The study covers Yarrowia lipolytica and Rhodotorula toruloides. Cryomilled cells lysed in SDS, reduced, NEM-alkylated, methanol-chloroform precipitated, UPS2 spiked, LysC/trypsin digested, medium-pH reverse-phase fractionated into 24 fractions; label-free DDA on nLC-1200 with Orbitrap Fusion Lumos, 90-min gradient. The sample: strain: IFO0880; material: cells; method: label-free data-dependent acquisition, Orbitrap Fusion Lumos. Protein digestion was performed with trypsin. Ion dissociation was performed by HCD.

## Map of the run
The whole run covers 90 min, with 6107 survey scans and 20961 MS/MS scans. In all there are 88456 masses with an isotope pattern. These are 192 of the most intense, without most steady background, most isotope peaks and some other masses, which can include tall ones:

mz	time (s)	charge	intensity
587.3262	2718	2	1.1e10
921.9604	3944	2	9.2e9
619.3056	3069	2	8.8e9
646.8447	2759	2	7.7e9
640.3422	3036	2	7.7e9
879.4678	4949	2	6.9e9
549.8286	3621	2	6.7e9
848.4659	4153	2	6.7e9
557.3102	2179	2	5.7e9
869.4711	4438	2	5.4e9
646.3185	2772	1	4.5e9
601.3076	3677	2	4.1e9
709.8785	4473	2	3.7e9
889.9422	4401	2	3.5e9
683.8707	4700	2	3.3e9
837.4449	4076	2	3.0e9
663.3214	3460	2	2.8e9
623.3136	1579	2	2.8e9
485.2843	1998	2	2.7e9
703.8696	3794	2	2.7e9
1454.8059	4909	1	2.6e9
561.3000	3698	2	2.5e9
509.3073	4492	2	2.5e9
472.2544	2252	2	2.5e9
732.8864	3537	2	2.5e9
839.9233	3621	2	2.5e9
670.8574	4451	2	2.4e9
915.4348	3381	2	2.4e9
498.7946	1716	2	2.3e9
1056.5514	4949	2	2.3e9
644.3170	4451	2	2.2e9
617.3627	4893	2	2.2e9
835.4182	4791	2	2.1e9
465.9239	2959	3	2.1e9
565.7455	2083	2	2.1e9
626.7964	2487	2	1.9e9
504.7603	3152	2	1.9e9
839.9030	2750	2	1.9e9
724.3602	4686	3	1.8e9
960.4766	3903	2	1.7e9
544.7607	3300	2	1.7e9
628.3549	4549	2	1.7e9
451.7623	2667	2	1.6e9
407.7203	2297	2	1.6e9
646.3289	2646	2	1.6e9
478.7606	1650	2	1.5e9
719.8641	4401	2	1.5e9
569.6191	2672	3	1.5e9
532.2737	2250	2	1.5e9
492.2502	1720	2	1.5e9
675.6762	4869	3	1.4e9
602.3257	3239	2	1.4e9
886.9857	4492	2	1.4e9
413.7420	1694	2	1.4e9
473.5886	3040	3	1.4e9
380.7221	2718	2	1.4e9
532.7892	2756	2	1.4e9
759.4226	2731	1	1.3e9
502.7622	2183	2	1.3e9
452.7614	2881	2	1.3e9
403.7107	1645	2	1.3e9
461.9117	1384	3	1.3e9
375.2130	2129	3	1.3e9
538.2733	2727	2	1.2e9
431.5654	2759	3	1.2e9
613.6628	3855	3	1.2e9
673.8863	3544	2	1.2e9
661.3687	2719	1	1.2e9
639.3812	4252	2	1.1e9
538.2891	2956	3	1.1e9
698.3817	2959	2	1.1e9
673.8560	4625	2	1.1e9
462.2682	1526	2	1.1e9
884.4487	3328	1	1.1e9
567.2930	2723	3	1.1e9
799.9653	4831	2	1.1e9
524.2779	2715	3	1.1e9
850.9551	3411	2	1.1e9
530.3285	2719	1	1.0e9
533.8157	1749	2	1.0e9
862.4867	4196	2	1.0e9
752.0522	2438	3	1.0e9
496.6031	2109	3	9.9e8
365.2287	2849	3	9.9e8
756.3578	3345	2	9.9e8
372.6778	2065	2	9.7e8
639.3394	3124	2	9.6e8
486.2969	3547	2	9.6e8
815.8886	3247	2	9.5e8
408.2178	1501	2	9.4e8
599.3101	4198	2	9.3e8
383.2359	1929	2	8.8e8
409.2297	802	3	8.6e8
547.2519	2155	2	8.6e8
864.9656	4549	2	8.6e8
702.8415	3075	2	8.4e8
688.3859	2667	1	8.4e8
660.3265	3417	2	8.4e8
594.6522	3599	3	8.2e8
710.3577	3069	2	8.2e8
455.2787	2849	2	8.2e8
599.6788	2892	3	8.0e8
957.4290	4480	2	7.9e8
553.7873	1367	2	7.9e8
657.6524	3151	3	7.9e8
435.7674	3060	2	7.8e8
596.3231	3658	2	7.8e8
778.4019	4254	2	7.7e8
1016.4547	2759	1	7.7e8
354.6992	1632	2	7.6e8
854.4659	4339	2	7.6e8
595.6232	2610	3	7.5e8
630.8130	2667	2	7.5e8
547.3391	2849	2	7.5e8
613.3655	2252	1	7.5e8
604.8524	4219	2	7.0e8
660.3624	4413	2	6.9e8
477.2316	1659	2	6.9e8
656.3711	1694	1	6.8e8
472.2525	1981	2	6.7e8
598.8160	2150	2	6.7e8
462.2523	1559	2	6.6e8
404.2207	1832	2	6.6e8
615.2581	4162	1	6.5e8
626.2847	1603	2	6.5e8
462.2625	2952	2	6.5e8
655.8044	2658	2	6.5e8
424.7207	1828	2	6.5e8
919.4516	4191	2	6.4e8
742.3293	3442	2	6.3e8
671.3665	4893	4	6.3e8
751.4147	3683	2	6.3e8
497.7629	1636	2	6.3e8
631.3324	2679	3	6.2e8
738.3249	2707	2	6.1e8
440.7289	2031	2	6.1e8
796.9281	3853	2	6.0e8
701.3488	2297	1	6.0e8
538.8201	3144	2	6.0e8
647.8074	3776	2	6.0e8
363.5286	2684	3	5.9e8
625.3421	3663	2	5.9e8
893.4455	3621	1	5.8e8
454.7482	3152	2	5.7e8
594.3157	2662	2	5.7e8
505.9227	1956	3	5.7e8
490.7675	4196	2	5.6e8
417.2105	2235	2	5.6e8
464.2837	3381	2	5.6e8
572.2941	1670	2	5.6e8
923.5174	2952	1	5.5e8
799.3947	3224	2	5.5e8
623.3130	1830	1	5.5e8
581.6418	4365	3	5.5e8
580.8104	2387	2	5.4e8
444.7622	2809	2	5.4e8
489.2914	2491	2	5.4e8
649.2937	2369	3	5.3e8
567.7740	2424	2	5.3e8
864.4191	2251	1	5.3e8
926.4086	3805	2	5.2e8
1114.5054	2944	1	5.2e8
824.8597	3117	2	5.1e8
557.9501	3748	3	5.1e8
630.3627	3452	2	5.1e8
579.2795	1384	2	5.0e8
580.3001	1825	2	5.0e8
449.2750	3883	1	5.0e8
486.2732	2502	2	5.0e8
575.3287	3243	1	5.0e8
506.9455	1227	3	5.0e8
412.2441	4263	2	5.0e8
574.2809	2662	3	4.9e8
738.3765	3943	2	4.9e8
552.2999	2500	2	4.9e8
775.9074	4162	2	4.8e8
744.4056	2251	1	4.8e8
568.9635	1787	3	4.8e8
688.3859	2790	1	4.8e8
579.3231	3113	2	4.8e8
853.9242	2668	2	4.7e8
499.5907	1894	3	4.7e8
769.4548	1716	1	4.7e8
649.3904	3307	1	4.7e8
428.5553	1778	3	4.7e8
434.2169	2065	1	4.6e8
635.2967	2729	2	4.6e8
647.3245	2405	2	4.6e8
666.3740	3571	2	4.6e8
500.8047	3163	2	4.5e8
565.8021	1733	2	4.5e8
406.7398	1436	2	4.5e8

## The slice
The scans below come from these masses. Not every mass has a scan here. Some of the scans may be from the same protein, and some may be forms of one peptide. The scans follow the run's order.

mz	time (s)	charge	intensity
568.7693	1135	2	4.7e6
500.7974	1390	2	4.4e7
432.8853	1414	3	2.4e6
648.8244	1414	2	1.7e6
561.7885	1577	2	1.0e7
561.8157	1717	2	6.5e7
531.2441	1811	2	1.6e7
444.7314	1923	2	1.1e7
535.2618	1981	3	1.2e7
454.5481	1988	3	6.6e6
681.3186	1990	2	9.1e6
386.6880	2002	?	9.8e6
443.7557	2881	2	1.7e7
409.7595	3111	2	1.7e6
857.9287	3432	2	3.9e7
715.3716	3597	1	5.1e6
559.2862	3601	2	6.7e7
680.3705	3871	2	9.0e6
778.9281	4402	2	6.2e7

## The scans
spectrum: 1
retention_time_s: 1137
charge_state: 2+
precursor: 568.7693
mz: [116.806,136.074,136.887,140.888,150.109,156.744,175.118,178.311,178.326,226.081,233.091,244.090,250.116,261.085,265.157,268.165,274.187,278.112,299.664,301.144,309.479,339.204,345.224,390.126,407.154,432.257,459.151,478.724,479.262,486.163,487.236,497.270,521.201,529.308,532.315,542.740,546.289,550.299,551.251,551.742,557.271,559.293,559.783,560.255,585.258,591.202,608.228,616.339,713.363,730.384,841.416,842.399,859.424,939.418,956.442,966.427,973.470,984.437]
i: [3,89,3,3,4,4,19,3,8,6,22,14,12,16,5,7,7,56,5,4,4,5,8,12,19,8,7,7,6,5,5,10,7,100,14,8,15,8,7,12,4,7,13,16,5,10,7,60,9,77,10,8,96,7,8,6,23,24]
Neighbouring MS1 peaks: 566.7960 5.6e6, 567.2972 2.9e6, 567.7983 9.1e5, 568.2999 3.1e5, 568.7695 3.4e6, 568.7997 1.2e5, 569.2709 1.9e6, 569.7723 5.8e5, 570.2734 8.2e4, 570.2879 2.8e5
Annotated peaks: [(136.074, "Y immonium"), (175.118, "y1"), (226.081, "int NE-18"), (244.090, "int NE"), (250.116, "a2"), (261.085, "b2-17"), (265.157, "y5^2"), (274.187, "y2"), (278.112, "b2"), (299.664, "y6-18^2"), (345.224, "y3"), (390.126, "b3-17"), (407.154, "b3"), (432.257, "y4"), (478.724, "y9-17^2"), (487.236, "y9^2"), (521.201, "b4"), (529.308, "y5"), (560.255, "precursor-17^2"), (591.202, "b5-17"), (608.228, "b5"), (616.339, "y6"), (713.363, "y7-17"), (730.384, "y7"), (841.416, "y8-18"), (842.399, "y8-17"), (859.424, "y8"), (956.442, "y9-17"), (973.470, "y9")]
Candidate: YNENSPSAVR (prob. 99%)
From: FGENESH: predicted gene_11.262 protein (FGENESH: predicted gene_11.262, A0A0K3CN61)

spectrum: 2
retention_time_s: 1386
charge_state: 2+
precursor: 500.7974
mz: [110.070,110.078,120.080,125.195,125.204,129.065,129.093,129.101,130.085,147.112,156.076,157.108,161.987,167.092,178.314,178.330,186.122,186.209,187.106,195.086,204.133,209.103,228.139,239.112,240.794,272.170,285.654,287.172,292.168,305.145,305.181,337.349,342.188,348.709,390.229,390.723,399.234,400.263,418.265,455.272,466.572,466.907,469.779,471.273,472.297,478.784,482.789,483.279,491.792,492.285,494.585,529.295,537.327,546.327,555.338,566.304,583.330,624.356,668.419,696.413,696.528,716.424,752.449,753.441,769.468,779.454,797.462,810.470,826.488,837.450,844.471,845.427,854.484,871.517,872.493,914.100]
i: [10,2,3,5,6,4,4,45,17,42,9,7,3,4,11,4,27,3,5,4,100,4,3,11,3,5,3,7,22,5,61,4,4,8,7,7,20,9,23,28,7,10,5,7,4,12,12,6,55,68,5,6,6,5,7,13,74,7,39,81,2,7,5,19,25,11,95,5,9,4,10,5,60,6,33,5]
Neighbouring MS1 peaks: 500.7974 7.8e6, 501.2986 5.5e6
Annotated peaks: [(129.101, "y1-18"), (130.085, "y1-17"), (147.112, "y1"), (186.122, "y2-18"), (187.106, "y2-17"), (204.133, "y2"), (228.139, "b4^2"), (287.172, "y3-18"), (292.168, "b5^2"), (305.181, "y3"), (342.188, "b3"), (348.709, "b6^2"), (390.229, "b7-18^2"), (390.723, "b7-17^2"), (399.234, "b7^2"), (418.265, "y4"), (455.272, "b4"), (491.792, "precursor-18^2"), (492.285, "precursor-17^2"), (529.295, "y5-17"), (546.327, "y5"), (555.338, "a5"), (566.304, "b5-17"), (583.330, "b5"), (668.419, "a6"), (696.413, "b6"), (716.424, "y7"), (769.468, "a7"), (779.454, "b7-18"), (797.462, "b7"), (826.488, "a8"), (837.450, "b8-17"), (854.484, "b8")]
Candidate: RQGLQLTGK (prob. 99%)
From: alpha,alpha-trehalose-phosphate synthase (UDP-forming) (AAT19DRAFT_11389, A0A2S9ZWM2)

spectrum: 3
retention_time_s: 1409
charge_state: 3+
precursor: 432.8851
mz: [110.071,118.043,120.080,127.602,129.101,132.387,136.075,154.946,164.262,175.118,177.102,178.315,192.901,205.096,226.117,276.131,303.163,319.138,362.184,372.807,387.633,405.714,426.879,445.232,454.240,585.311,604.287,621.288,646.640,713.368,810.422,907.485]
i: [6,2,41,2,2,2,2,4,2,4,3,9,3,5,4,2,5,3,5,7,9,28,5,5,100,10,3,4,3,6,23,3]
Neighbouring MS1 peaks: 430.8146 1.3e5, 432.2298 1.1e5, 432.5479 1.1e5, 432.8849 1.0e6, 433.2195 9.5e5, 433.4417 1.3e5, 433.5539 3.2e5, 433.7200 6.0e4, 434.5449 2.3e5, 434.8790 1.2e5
Annotated peaks: [(110.071, "H immonium"), (120.080, "F immonium"), (175.118, "y1"), (177.102, "int GF-28"), (205.096, "int GF"), (226.117, "int PQ"), (276.131, "int FGA"), (319.138, "b4"), (405.714, "y7^2"), (426.879, "precursor-18^3"), (445.232, "y8-18^2"), (454.240, "y8^2"), (585.311, "y5"), (713.368, "y6"), (810.422, "y7"), (907.485, "y8")]
Candidate: GGFGAPPQTAHTR (prob. 99%)
From: Chitin synthase-domain containing protein (AAT19DRAFT_9711, A0A2T0A0R3)

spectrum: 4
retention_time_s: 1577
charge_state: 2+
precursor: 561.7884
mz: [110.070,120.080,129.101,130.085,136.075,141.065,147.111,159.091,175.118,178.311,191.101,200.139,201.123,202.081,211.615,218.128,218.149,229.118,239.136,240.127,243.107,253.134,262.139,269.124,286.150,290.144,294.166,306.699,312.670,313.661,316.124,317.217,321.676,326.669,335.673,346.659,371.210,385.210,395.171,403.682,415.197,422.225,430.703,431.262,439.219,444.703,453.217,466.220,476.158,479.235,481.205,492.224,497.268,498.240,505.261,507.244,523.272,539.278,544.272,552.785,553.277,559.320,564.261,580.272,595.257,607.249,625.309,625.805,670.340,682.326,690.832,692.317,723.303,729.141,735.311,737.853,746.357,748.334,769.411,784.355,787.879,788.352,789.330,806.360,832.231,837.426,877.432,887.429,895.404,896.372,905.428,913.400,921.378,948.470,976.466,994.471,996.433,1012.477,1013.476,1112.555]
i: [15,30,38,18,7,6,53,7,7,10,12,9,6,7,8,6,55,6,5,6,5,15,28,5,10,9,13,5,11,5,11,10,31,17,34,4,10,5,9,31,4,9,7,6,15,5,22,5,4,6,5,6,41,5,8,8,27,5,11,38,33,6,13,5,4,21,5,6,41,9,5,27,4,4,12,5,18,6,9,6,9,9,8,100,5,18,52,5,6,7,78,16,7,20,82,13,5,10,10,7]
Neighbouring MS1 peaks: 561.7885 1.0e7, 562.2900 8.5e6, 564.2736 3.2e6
Annotated peaks: [(120.080, "F immonium"), (129.101, "y1-18"), (130.085, "y1-17"), (147.111, "y1"), (200.139, "y2-18"), (201.123, "y2-17"), (218.149, "y2"), (243.107, "int QN"), (269.124, "b2-17"), (286.150, "b2"), (317.217, "y3"), (346.659, "b5^2"), (395.171, "b6-17^2"), (403.682, "b6^2"), (431.262, "y4"), (444.703, "b7-17^2"), (453.217, "b7^2"), (497.268, "y8^2"), (552.785, "precursor-18^2"), (553.277, "precursor-17^2"), (559.320, "y5"), (564.261, "b4"), (692.317, "b5"), (788.352, "b6-18"), (789.330, "b6-17"), (806.360, "b6"), (837.426, "y7"), (877.432, "a7"), (887.429, "b7-18"), (905.428, "b7"), (948.470, "a8"), (976.466, "b8")]
Candidate: ERFMQNVAK (prob. 99%)
From: NEDD8-conjugating enzyme UBC12 (FGENESH: predicted gene_8.4, A0A0K3CHC2)

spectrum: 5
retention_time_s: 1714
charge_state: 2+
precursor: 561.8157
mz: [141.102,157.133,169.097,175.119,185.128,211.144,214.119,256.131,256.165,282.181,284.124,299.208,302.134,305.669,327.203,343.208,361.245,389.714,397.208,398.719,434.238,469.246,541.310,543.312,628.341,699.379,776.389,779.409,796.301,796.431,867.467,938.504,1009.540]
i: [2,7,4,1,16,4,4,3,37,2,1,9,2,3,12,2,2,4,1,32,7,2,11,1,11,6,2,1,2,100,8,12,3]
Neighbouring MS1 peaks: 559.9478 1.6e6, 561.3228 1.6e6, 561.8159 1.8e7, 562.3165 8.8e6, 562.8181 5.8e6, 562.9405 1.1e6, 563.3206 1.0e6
Annotated peaks: [(141.102, "int AP-28"), (157.133, "a2"), (169.097, "int AP"), (175.119, "y1"), (185.128, "b2"), (214.119, "int AAA"), (256.131, "int PAS"), (256.165, "b3"), (299.208, "a4"), (305.669, "y6-18^2"), (327.203, "b4"), (343.208, "y3"), (389.714, "y8-18^2"), (398.719, "y8^2"), (434.238, "y9^2"), (541.310, "y5"), (628.341, "y6"), (699.379, "y7"), (779.409, "y8-17"), (796.431, "y8"), (867.467, "y9"), (938.504, "y10"), (1009.540, "y11")]
Candidate: LAAAPASPTPAR (prob. 99%)
From: BY PROTMAP: gi|647395139|emb|CDR36340.1| RHTO0S02e00650g1_1 [Rhodosporidium toruloides] (FGENESH: predicted gene_17.187, A0A0K3CR44)

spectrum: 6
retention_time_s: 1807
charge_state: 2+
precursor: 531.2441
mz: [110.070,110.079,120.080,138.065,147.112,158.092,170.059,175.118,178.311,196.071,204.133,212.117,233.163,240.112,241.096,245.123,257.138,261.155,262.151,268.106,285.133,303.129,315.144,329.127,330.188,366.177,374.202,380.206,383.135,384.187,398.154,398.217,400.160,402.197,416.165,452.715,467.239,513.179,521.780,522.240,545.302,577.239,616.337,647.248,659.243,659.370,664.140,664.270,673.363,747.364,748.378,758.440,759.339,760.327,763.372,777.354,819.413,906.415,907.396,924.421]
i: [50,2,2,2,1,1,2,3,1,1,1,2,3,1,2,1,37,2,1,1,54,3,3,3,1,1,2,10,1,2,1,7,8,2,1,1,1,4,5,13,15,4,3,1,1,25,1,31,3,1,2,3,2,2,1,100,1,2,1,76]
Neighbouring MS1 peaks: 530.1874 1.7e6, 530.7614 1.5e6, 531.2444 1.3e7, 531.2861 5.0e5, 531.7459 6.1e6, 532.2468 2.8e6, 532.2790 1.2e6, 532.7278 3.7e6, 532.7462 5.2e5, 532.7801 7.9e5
Annotated peaks: [(110.070, "H immonium"), (120.080, "F immonium"), (158.092, "y1-17"), (175.118, "y1"), (245.123, "y2-17"), (257.138, "a2"), (262.151, "y2"), (285.133, "b2"), (380.206, "b3-18"), (398.217, "b3"), (467.239, "b4-18"), (522.240, "precursor-18^2"), (577.239, "y4"), (647.248, "y5-17"), (664.270, "y5"), (759.339, "y6-18"), (760.327, "y6-17"), (777.354, "y6"), (906.415, "y7-18"), (907.396, "y7-17"), (924.421, "y7")]
Candidate: HFISSC[+125.0477]SR (prob. 99%)
From: alpha,alpha-trehalose-phosphate synthase (UDP-forming) (AAT19DRAFT_11389, A0A2S9ZWM2)

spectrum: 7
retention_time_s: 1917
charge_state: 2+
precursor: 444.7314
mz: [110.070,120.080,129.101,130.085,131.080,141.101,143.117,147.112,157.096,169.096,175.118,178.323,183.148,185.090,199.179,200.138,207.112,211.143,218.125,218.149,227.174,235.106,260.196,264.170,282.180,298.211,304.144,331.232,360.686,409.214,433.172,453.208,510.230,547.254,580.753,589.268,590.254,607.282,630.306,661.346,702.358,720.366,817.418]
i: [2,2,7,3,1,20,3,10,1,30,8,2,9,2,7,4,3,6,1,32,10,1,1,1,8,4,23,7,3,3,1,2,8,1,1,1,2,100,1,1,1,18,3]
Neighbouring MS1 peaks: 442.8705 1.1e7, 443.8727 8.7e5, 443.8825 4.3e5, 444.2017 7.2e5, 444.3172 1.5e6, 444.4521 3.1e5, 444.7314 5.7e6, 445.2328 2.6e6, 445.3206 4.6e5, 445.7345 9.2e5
Annotated peaks: [(141.101, "a2"), (169.096, "b2"), (175.118, "y1"), (183.148, "int PL-28"), (211.143, "int PL"), (264.170, "b3-18"), (282.180, "b3"), (304.144, "y5^2"), (360.686, "y6^2"), (409.214, "y7^2"), (433.172, "int PGYD"), (453.208, "y3"), (510.230, "y4"), (589.268, "y5-18"), (590.254, "y5-17"), (607.282, "y5"), (702.358, "y6-18"), (720.366, "y6"), (817.418, "y7")]
Candidate: APLPGYDR (prob. 99%)
From: BY PROTMAP: gi|647395139|emb|CDR36340.1| RHTO0S02e00650g1_1 [Rhodosporidium toruloides] (FGENESH: predicted gene_17.187, A0A0K3CR44)

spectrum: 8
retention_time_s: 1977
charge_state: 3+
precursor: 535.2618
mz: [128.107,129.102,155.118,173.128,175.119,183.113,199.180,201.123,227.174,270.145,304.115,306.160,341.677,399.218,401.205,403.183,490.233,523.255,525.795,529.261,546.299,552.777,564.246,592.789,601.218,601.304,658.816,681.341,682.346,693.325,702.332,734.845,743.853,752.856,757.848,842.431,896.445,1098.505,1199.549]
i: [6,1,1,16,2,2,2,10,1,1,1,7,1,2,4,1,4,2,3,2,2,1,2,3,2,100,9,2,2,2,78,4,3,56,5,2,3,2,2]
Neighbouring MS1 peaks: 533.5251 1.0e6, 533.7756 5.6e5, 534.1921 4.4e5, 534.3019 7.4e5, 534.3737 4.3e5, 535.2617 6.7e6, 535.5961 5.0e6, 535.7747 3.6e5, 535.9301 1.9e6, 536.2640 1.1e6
Annotated peaks: [(173.128, "a2"), (175.119, "y1"), (183.113, "b2-18"), (201.123, "b2"), (270.145, "b3-18"), (304.115, "int TSD"), (306.160, "y2"), (403.183, "b4"), (529.261, "precursor-18^3"), (552.777, "y9^2"), (564.246, "y4"), (592.789, "y10-17^2"), (601.304, "y10^2"), (658.816, "y11^2"), (693.325, "y12-18^2"), (702.332, "y12^2"), (743.853, "y13-18^2"), (752.856, "y13^2")]
Candidate: VTSDPAVVRDEEMR (prob. 99%)
From: BY PROTMAP: gi|647395139|emb|CDR36340.1| RHTO0S02e00650g1_1 [Rhodosporidium toruloides] (FGENESH: predicted gene_17.187, A0A0K3CR44)

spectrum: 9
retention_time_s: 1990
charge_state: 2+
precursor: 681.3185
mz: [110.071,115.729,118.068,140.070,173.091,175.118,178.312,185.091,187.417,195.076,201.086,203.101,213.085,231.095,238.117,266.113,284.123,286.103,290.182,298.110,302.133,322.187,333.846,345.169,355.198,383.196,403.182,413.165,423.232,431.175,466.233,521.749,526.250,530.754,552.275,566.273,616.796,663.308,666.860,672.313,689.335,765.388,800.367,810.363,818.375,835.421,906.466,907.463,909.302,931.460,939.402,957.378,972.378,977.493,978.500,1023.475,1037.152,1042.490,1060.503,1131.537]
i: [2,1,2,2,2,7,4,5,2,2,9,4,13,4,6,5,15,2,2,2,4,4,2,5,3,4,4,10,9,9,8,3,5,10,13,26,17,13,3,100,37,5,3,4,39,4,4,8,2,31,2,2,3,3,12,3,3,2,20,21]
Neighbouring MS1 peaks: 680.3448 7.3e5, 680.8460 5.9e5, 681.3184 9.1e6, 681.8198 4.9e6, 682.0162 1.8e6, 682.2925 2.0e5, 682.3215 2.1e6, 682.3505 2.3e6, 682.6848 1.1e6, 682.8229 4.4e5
Annotated peaks: [(110.071, "H immonium"), (173.091, "int TA"), (175.118, "y1"), (201.086, "int AE"), (203.101, "a2"), (213.085, "b2-18"), (231.095, "b2"), (284.123, "b3-18"), (302.133, "b3"), (322.187, "y2"), (345.169, "y5^2"), (403.182, "a4"), (413.165, "b4-18"), (423.232, "y3"), (431.175, "b4"), (466.233, "y7^2"), (521.749, "y8-18^2"), (526.250, "b5-18"), (530.754, "y8^2"), (552.275, "y4"), (566.273, "y9^2"), (616.796, "y10^2"), (672.313, "precursor-18^2"), (689.335, "y5"), (800.367, "y6-18"), (810.363, "b7"), (818.375, "y6"), (931.460, "y7"), (939.402, "b8"), (1042.490, "y8-18"), (1060.503, "y8"), (1131.537, "y9")]
Candidate: ETAELEHETFR (prob. 99%)
From: ATP synthase subunit 4 (FGENESH: predicted gene_6.276, A0A0K3CEX5)

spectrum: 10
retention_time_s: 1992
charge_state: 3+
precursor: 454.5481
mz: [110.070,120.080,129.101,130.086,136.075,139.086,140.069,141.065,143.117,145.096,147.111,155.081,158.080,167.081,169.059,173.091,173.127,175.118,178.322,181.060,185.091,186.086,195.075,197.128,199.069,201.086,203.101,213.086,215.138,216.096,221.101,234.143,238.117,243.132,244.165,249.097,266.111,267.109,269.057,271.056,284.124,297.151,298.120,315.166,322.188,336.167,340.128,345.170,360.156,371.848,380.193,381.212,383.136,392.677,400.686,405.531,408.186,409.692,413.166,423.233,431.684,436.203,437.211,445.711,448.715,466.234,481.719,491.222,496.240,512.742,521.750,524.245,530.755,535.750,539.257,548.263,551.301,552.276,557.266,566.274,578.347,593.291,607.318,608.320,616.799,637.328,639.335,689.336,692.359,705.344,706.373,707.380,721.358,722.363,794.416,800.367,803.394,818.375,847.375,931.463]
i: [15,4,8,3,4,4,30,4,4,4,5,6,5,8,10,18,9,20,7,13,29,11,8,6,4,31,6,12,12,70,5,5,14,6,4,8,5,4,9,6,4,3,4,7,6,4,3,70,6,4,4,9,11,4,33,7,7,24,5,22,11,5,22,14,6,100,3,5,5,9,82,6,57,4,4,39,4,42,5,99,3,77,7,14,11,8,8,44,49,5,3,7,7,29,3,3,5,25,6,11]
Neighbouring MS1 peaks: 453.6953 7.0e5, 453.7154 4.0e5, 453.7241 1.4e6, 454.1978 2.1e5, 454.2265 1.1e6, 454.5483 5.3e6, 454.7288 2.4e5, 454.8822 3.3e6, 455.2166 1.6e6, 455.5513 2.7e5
The same neutral mass as scan 9, at another charge and at about the same time. Recurring here: that scan's y5, y5^2, y6, y7, y7^2, y8^2, y9^2 and y10^2.
Annotated peaks: [(110.070, "H immonium"), (120.080, "F immonium"), (145.096, "int TA-28"), (155.081, "int TA-18"), (173.091, "int TA"), (175.118, "y1"), (201.086, "int AE"), (203.101, "a2"), (213.086, "b2-18"), (215.138, "int EL-28"), (243.132, "int EL"), (249.097, "int EH-18"), (267.109, "int EH"), (284.124, "b3-18"), (322.188, "y2"), (336.167, "y5-18^2"), (345.170, "y5^2"), (380.193, "int LEH"), (400.686, "y6-18^2"), (409.692, "y6^2"), (413.166, "b4-18"), (423.233, "y3"), (466.234, "y7^2"), (521.750, "y8-18^2"), (530.755, "y8^2"), (552.276, "y4"), (557.266, "y9-18^2"), (566.274, "y9^2"), (616.799, "y10^2"), (689.336, "y5"), (800.367, "y6-18"), (818.375, "y6"), (931.463, "y7")]
Candidate: ETAELEHETFR (prob. 99%)
From: ATP synthase subunit 4 (FGENESH: predicted gene_6.276, A0A0K3CEX5)

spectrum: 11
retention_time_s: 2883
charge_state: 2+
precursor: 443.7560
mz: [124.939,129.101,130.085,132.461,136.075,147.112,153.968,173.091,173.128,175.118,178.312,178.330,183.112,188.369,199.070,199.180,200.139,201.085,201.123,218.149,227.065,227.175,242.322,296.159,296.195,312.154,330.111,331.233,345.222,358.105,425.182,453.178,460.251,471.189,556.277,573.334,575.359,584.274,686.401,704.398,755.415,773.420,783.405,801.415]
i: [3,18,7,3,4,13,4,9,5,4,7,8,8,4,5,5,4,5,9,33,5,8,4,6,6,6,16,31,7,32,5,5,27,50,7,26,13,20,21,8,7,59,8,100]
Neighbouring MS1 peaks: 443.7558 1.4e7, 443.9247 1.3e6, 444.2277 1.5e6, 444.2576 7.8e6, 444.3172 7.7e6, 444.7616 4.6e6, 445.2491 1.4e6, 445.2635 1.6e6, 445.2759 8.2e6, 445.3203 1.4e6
Annotated peaks: no assignments
Candidate: not identified

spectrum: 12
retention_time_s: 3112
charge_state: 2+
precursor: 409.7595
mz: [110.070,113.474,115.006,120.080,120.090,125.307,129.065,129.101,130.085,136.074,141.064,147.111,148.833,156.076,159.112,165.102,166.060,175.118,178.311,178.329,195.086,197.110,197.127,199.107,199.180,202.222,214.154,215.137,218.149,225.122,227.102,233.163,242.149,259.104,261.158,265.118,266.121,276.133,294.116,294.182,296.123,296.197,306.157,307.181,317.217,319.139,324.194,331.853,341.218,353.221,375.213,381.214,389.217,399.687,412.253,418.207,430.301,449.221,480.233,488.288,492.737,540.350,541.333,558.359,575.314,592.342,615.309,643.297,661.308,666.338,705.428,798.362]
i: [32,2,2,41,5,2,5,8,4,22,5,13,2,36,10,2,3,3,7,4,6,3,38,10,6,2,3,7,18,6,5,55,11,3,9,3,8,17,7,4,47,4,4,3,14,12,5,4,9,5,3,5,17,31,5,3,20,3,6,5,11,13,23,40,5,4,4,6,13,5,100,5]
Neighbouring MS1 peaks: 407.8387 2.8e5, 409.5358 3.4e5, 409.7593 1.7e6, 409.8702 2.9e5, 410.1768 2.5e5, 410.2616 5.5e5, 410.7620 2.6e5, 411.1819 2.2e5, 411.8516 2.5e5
Annotated peaks: [(120.080, "F immonium"), (129.101, "y1-18"), (130.085, "y1-17"), (147.111, "y1"), (214.154, "int QL-28"), (218.149, "y2"), (233.163, "a2"), (242.149, "int QL"), (261.158, "b2"), (276.133, "int FQ"), (317.217, "y3"), (341.218, "int QLV"), (353.221, "y6^2"), (389.217, "b3"), (412.253, "int QLVA"), (430.301, "y4"), (488.288, "int FQLV"), (541.333, "y5-17"), (558.359, "y5"), (705.428, "y6")]
Candidate: IFQLVAK (prob. 95%)
From: RHTO0S05e01992g1_1 (RHTO0S_05e01992g, A0A061B019)

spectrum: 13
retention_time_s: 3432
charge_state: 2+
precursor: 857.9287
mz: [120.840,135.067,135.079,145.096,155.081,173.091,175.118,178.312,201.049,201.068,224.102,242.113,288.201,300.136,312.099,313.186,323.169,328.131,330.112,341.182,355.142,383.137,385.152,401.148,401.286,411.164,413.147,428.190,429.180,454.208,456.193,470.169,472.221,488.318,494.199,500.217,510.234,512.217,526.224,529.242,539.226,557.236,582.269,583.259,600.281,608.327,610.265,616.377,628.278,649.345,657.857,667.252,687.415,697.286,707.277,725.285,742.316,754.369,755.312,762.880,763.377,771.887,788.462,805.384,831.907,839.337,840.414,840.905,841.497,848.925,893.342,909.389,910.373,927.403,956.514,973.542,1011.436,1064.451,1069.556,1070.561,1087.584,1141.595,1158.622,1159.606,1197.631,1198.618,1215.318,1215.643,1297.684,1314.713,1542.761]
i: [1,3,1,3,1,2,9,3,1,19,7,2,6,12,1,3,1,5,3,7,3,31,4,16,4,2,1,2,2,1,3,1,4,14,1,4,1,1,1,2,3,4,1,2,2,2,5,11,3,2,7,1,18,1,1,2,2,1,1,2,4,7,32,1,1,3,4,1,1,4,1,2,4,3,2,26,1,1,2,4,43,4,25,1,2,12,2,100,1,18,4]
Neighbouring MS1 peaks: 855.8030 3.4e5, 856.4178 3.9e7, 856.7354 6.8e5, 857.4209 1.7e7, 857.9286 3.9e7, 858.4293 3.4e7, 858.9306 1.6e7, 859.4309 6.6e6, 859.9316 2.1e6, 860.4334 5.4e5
Annotated peaks: [(145.096, "a2"), (155.081, "b2-18"), (173.091, "b2"), (175.118, "y1"), (288.201, "y2"), (300.136, "int C[+125.0477]V-28"), (312.099, "int TC[+125.0477]-18"), (328.131, "int C[+125.0477]V"), (330.112, "int TC[+125.0477]"), (383.137, "b3-18"), (385.152, "int C[+125.0477]VG"), (401.148, "b3"), (401.286, "y3"), (429.180, "int TC[+125.0477]V"), (456.193, "int C[+125.0477]VGA"), (472.221, "a4"), (488.318, "y4"), (500.217, "b4"), (529.242, "a5"), (539.226, "b5-18"), (557.236, "b5"), (600.281, "a6"), (608.327, "y12^2"), (610.265, "b6-18"), (616.377, "y5"), (628.278, "b6"), (649.345, "y13-17^2"), (657.857, "y13^2"), (687.415, "y6"), (725.285, "b7-17"), (742.316, "b7"), (762.880, "y14-18^2"), (763.377, "y14-17^2"), (771.887, "y14^2"), (788.462, "y7"), (839.337, "b8-17"), (848.925, "precursor-18^2"), (909.389, "b9-18"), (910.373, "b9-17"), (927.403, "b9"), (956.514, "y9-17"), (973.542, "y9"), (1070.561, "y10-17"), (1087.584, "y10"), (1141.595, "y11-17"), (1158.622, "y11"), (1197.631, "y12-18"), (1198.618, "y12-17"), (1215.643, "y12"), (1297.684, "y13-17"), (1314.713, "y13"), (1542.761, "y14")]
Candidate: ATC[+125.0477]VGANNATAQSLLR (prob. 99%)
From: RHTO0S24e00738g1_1 (RHTO0S_24e00738g, A0A061BGW1)

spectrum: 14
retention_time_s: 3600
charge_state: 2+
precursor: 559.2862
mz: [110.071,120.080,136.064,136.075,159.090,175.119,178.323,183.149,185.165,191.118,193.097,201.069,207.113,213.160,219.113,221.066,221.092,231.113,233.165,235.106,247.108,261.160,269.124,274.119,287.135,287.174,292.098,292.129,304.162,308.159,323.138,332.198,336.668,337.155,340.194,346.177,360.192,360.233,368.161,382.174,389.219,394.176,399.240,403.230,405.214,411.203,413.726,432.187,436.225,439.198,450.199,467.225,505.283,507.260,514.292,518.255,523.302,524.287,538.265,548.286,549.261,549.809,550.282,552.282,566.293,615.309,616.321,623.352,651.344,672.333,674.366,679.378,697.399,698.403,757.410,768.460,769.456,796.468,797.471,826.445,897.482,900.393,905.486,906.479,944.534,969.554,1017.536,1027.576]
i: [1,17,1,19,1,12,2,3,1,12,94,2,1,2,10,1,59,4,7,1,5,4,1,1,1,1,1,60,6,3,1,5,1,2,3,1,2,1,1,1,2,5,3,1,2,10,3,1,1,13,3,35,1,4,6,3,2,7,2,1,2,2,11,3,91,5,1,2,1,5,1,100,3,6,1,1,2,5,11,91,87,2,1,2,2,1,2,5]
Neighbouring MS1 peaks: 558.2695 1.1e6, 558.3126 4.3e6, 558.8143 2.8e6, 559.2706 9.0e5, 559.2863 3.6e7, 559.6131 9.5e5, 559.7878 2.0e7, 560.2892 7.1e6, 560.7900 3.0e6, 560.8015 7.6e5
Annotated peaks: [(120.080, "F immonium"), (136.075, "Y immonium"), (175.119, "y1"), (185.165, "int IV-28"), (191.118, "int AF-28"), (193.097, "a2"), (207.113, "int YA-28"), (213.160, "int IV"), (219.113, "int AF"), (221.092, "b2"), (233.165, "int FI-28"), (235.106, "int YA"), (261.160, "int FI"), (274.119, "b3-18"), (287.135, "y2-17"), (292.129, "b3"), (304.162, "y2"), (332.198, "int AFI"), (340.194, "y5^2"), (382.174, "int YAF"), (405.214, "y6-17^2"), (411.203, "a4"), (413.726, "y6^2"), (439.198, "b4"), (450.199, "y3-17"), (467.225, "y3"), (524.287, "a5"), (548.286, "y4-18"), (549.261, "y4-17"), (550.282, "precursor-18^2"), (552.282, "b5"), (566.293, "y4"), (623.352, "a6"), (651.344, "b6"), (679.378, "y5"), (826.445, "y6"), (897.482, "y7")]
Candidate: GYAFIVYER (prob. 99%)
From: U1 small nuclear ribonucleoprotein 70 kDa (FGENESH: predicted gene_15.42, A0A0K3CR10)

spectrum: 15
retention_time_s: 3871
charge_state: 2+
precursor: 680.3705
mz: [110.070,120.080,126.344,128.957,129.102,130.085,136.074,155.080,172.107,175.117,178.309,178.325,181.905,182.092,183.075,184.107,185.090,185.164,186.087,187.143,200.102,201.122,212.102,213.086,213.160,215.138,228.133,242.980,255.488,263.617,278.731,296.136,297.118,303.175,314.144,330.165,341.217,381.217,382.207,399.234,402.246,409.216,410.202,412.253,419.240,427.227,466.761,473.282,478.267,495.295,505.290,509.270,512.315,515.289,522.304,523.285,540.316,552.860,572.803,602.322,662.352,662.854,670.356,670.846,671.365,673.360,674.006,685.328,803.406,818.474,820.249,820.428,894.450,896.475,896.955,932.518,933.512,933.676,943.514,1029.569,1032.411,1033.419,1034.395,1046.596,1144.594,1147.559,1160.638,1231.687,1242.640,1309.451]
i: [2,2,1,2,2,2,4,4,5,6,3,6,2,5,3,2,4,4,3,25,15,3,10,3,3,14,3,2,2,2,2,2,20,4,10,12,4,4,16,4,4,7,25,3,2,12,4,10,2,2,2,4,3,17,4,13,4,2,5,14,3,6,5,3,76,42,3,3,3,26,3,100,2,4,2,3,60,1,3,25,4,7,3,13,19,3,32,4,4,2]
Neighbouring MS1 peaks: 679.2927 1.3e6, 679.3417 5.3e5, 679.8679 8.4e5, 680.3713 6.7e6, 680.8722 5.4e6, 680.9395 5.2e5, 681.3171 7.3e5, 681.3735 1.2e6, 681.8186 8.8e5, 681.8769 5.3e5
Annotated peaks: [(120.080, "F immonium"), (172.107, "a2"), (175.117, "y1"), (182.092, "b2-18"), (183.075, "b2-17"), (186.087, "int AN"), (200.102, "b2"), (228.133, "int NL"), (296.136, "b3-18"), (297.118, "b3-17"), (303.175, "y2"), (314.144, "b3"), (341.217, "int NLL"), (399.234, "a4"), (402.246, "y3"), (409.216, "b4-18"), (410.202, "b4-17"), (412.253, "int ANLL"), (427.227, "b4"), (473.282, "y4"), (512.315, "a5"), (515.289, "y9-17^2"), (522.304, "b5-18"), (523.285, "b5-17"), (540.316, "b5"), (602.322, "y5"), (670.356, "b6-17"), (671.365, "precursor-18^2"), (673.360, "y6"), (803.406, "y7-17"), (820.428, "y7"), (933.512, "y8"), (1029.569, "y9-17"), (1046.596, "y9"), (1160.638, "y10"), (1231.687, "y11")]
Candidate: QANLLFAEAVQR (prob. 99%)
From: alpha,alpha-trehalose-phosphate synthase (UDP-forming) (AAT19DRAFT_11389, A0A2S9ZWM2)

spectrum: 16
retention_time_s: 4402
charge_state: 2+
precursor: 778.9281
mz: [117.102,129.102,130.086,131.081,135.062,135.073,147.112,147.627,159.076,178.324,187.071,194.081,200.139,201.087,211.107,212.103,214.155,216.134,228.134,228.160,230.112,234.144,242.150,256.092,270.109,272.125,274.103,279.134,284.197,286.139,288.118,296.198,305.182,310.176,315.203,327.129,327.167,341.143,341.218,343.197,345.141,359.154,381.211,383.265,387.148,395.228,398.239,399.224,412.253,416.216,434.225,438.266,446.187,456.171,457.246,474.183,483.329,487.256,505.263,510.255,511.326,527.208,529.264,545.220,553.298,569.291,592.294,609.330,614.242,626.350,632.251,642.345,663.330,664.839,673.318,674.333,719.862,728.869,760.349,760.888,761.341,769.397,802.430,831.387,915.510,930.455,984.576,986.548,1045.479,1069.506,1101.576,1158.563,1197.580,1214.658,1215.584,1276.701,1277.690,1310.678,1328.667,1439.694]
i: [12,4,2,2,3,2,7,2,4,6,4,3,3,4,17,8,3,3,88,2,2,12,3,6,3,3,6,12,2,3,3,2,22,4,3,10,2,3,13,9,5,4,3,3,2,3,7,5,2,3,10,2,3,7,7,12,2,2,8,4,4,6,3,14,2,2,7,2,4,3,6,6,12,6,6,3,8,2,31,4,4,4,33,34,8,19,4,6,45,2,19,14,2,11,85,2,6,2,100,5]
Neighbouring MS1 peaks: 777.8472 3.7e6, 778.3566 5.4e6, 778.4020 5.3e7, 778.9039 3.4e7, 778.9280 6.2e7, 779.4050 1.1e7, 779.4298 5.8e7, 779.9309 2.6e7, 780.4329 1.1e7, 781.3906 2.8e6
Annotated peaks: [(129.102, "y1-18"), (130.086, "y1-17"), (131.081, "a2"), (147.112, "y1"), (159.076, "b2"), (212.103, "b3-18"), (216.134, "y2-18"), (230.112, "b3"), (234.144, "y2"), (315.203, "y3-18"), (343.197, "b4"), (438.266, "b5-18"), (553.298, "b6-18"), (642.345, "b7"), (802.430, "y8"), (915.510, "y9"), (986.548, "y10"), (1101.576, "y11"), (1214.658, "y12")]
Candidate: ASALIDALPGN[+0.9840]SLVSK (prob. 80%); alternatively other (prob. 20%)
From: ATP synthase subunit 4 (FGENESH: predicted gene_6.276, A0A0K3CEX5), if the peptide is right

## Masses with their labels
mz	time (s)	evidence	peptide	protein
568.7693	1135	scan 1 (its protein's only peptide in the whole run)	YNENSPSAVR	FGENESH: predicted gene_11.262 protein (A0A0K3CN61) (rests on one peptide)
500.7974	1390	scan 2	RQGLQLTGK	alpha,alpha-trehalose-phosphate synthase (UDP-forming) (A0A2S9ZWM2)
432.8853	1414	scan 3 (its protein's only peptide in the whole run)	GGFGAPPQTAHTR	Chitin synthase-domain containing protein (A0A2T0A0R3) (rests on one peptide)
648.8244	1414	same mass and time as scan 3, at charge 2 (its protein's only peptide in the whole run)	GGFGAPPQTAHTR	Chitin synthase-domain containing protein (A0A2T0A0R3) (rests on one peptide)
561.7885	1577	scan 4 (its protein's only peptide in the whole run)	ERFMQNVAK	NEDD8-conjugating enzyme UBC12 (A0A0K3CHC2) (rests on one peptide)
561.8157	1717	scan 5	LAAAPASPTPAR	BY PROTMAP: gi|647395139|emb|CDR36340.1| RHTO0S02e00650g1_1 [Rhodosporidium toruloides] (A0A0K3CR44)
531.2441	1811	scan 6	HFISSC[+125.0477]SR	alpha,alpha-trehalose-phosphate synthase (UDP-forming) (A0A2S9ZWM2)
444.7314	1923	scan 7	APLPGYDR	BY PROTMAP: gi|647395139|emb|CDR36340.1| RHTO0S02e00650g1_1 [Rhodosporidium toruloides] (A0A0K3CR44)
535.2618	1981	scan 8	VTSDPAVVRDEEMR	BY PROTMAP: gi|647395139|emb|CDR36340.1| RHTO0S02e00650g1_1 [Rhodosporidium toruloides] (A0A0K3CR44)
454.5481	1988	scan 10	ETAELEHETFR	ATP synthase subunit 4 (A0A0K3CEX5)
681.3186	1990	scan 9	ETAELEHETFR	ATP synthase subunit 4 (A0A0K3CEX5)
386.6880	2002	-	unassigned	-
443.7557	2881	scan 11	unassigned	-
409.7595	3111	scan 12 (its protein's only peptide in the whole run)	IFQLVAK	RHTO0S05e01992g1_1 (A0A061B019) (rests on one peptide)
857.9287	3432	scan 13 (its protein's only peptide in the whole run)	ATC[+125.0477]VGANNATAQSLLR	RHTO0S24e00738g1_1 (A0A061BGW1) (rests on one peptide)
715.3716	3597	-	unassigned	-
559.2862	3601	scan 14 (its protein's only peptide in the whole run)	GYAFIVYER	U1 small nuclear ribonucleoprotein 70 kDa (A0A0K3CR10) (rests on one peptide)
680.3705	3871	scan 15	QANLLFAEAVQR	alpha,alpha-trehalose-phosphate synthase (UDP-forming) (A0A2S9ZWM2)
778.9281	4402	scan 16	ASALIDALPGN[+0.9840]SLVSK (uncertain)	ATP synthase subunit 4 (A0A0K3CEX5), if the peptide is right

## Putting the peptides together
- Scans 2, 6 and 15: 3 peptides of alpha,alpha-trehalose-phosphate synthase (UDP-forming) (AAT19DRAFT_11389, A0A2S9ZWM2). These scans cover residues 149-160, 283-290 and 567-575 of its 576 residues.
- Scans 5, 7 and 8: 3 peptides of BY PROTMAP: gi|647395139|emb|CDR36340.1| RHTO0S02e00650g1_1 [Rhodosporidium toruloides] (FGENESH: predicted gene_17.187, A0A0K3CR44). These scans cover residues 133-140, 310-323 and 630-641 of its 701 residues.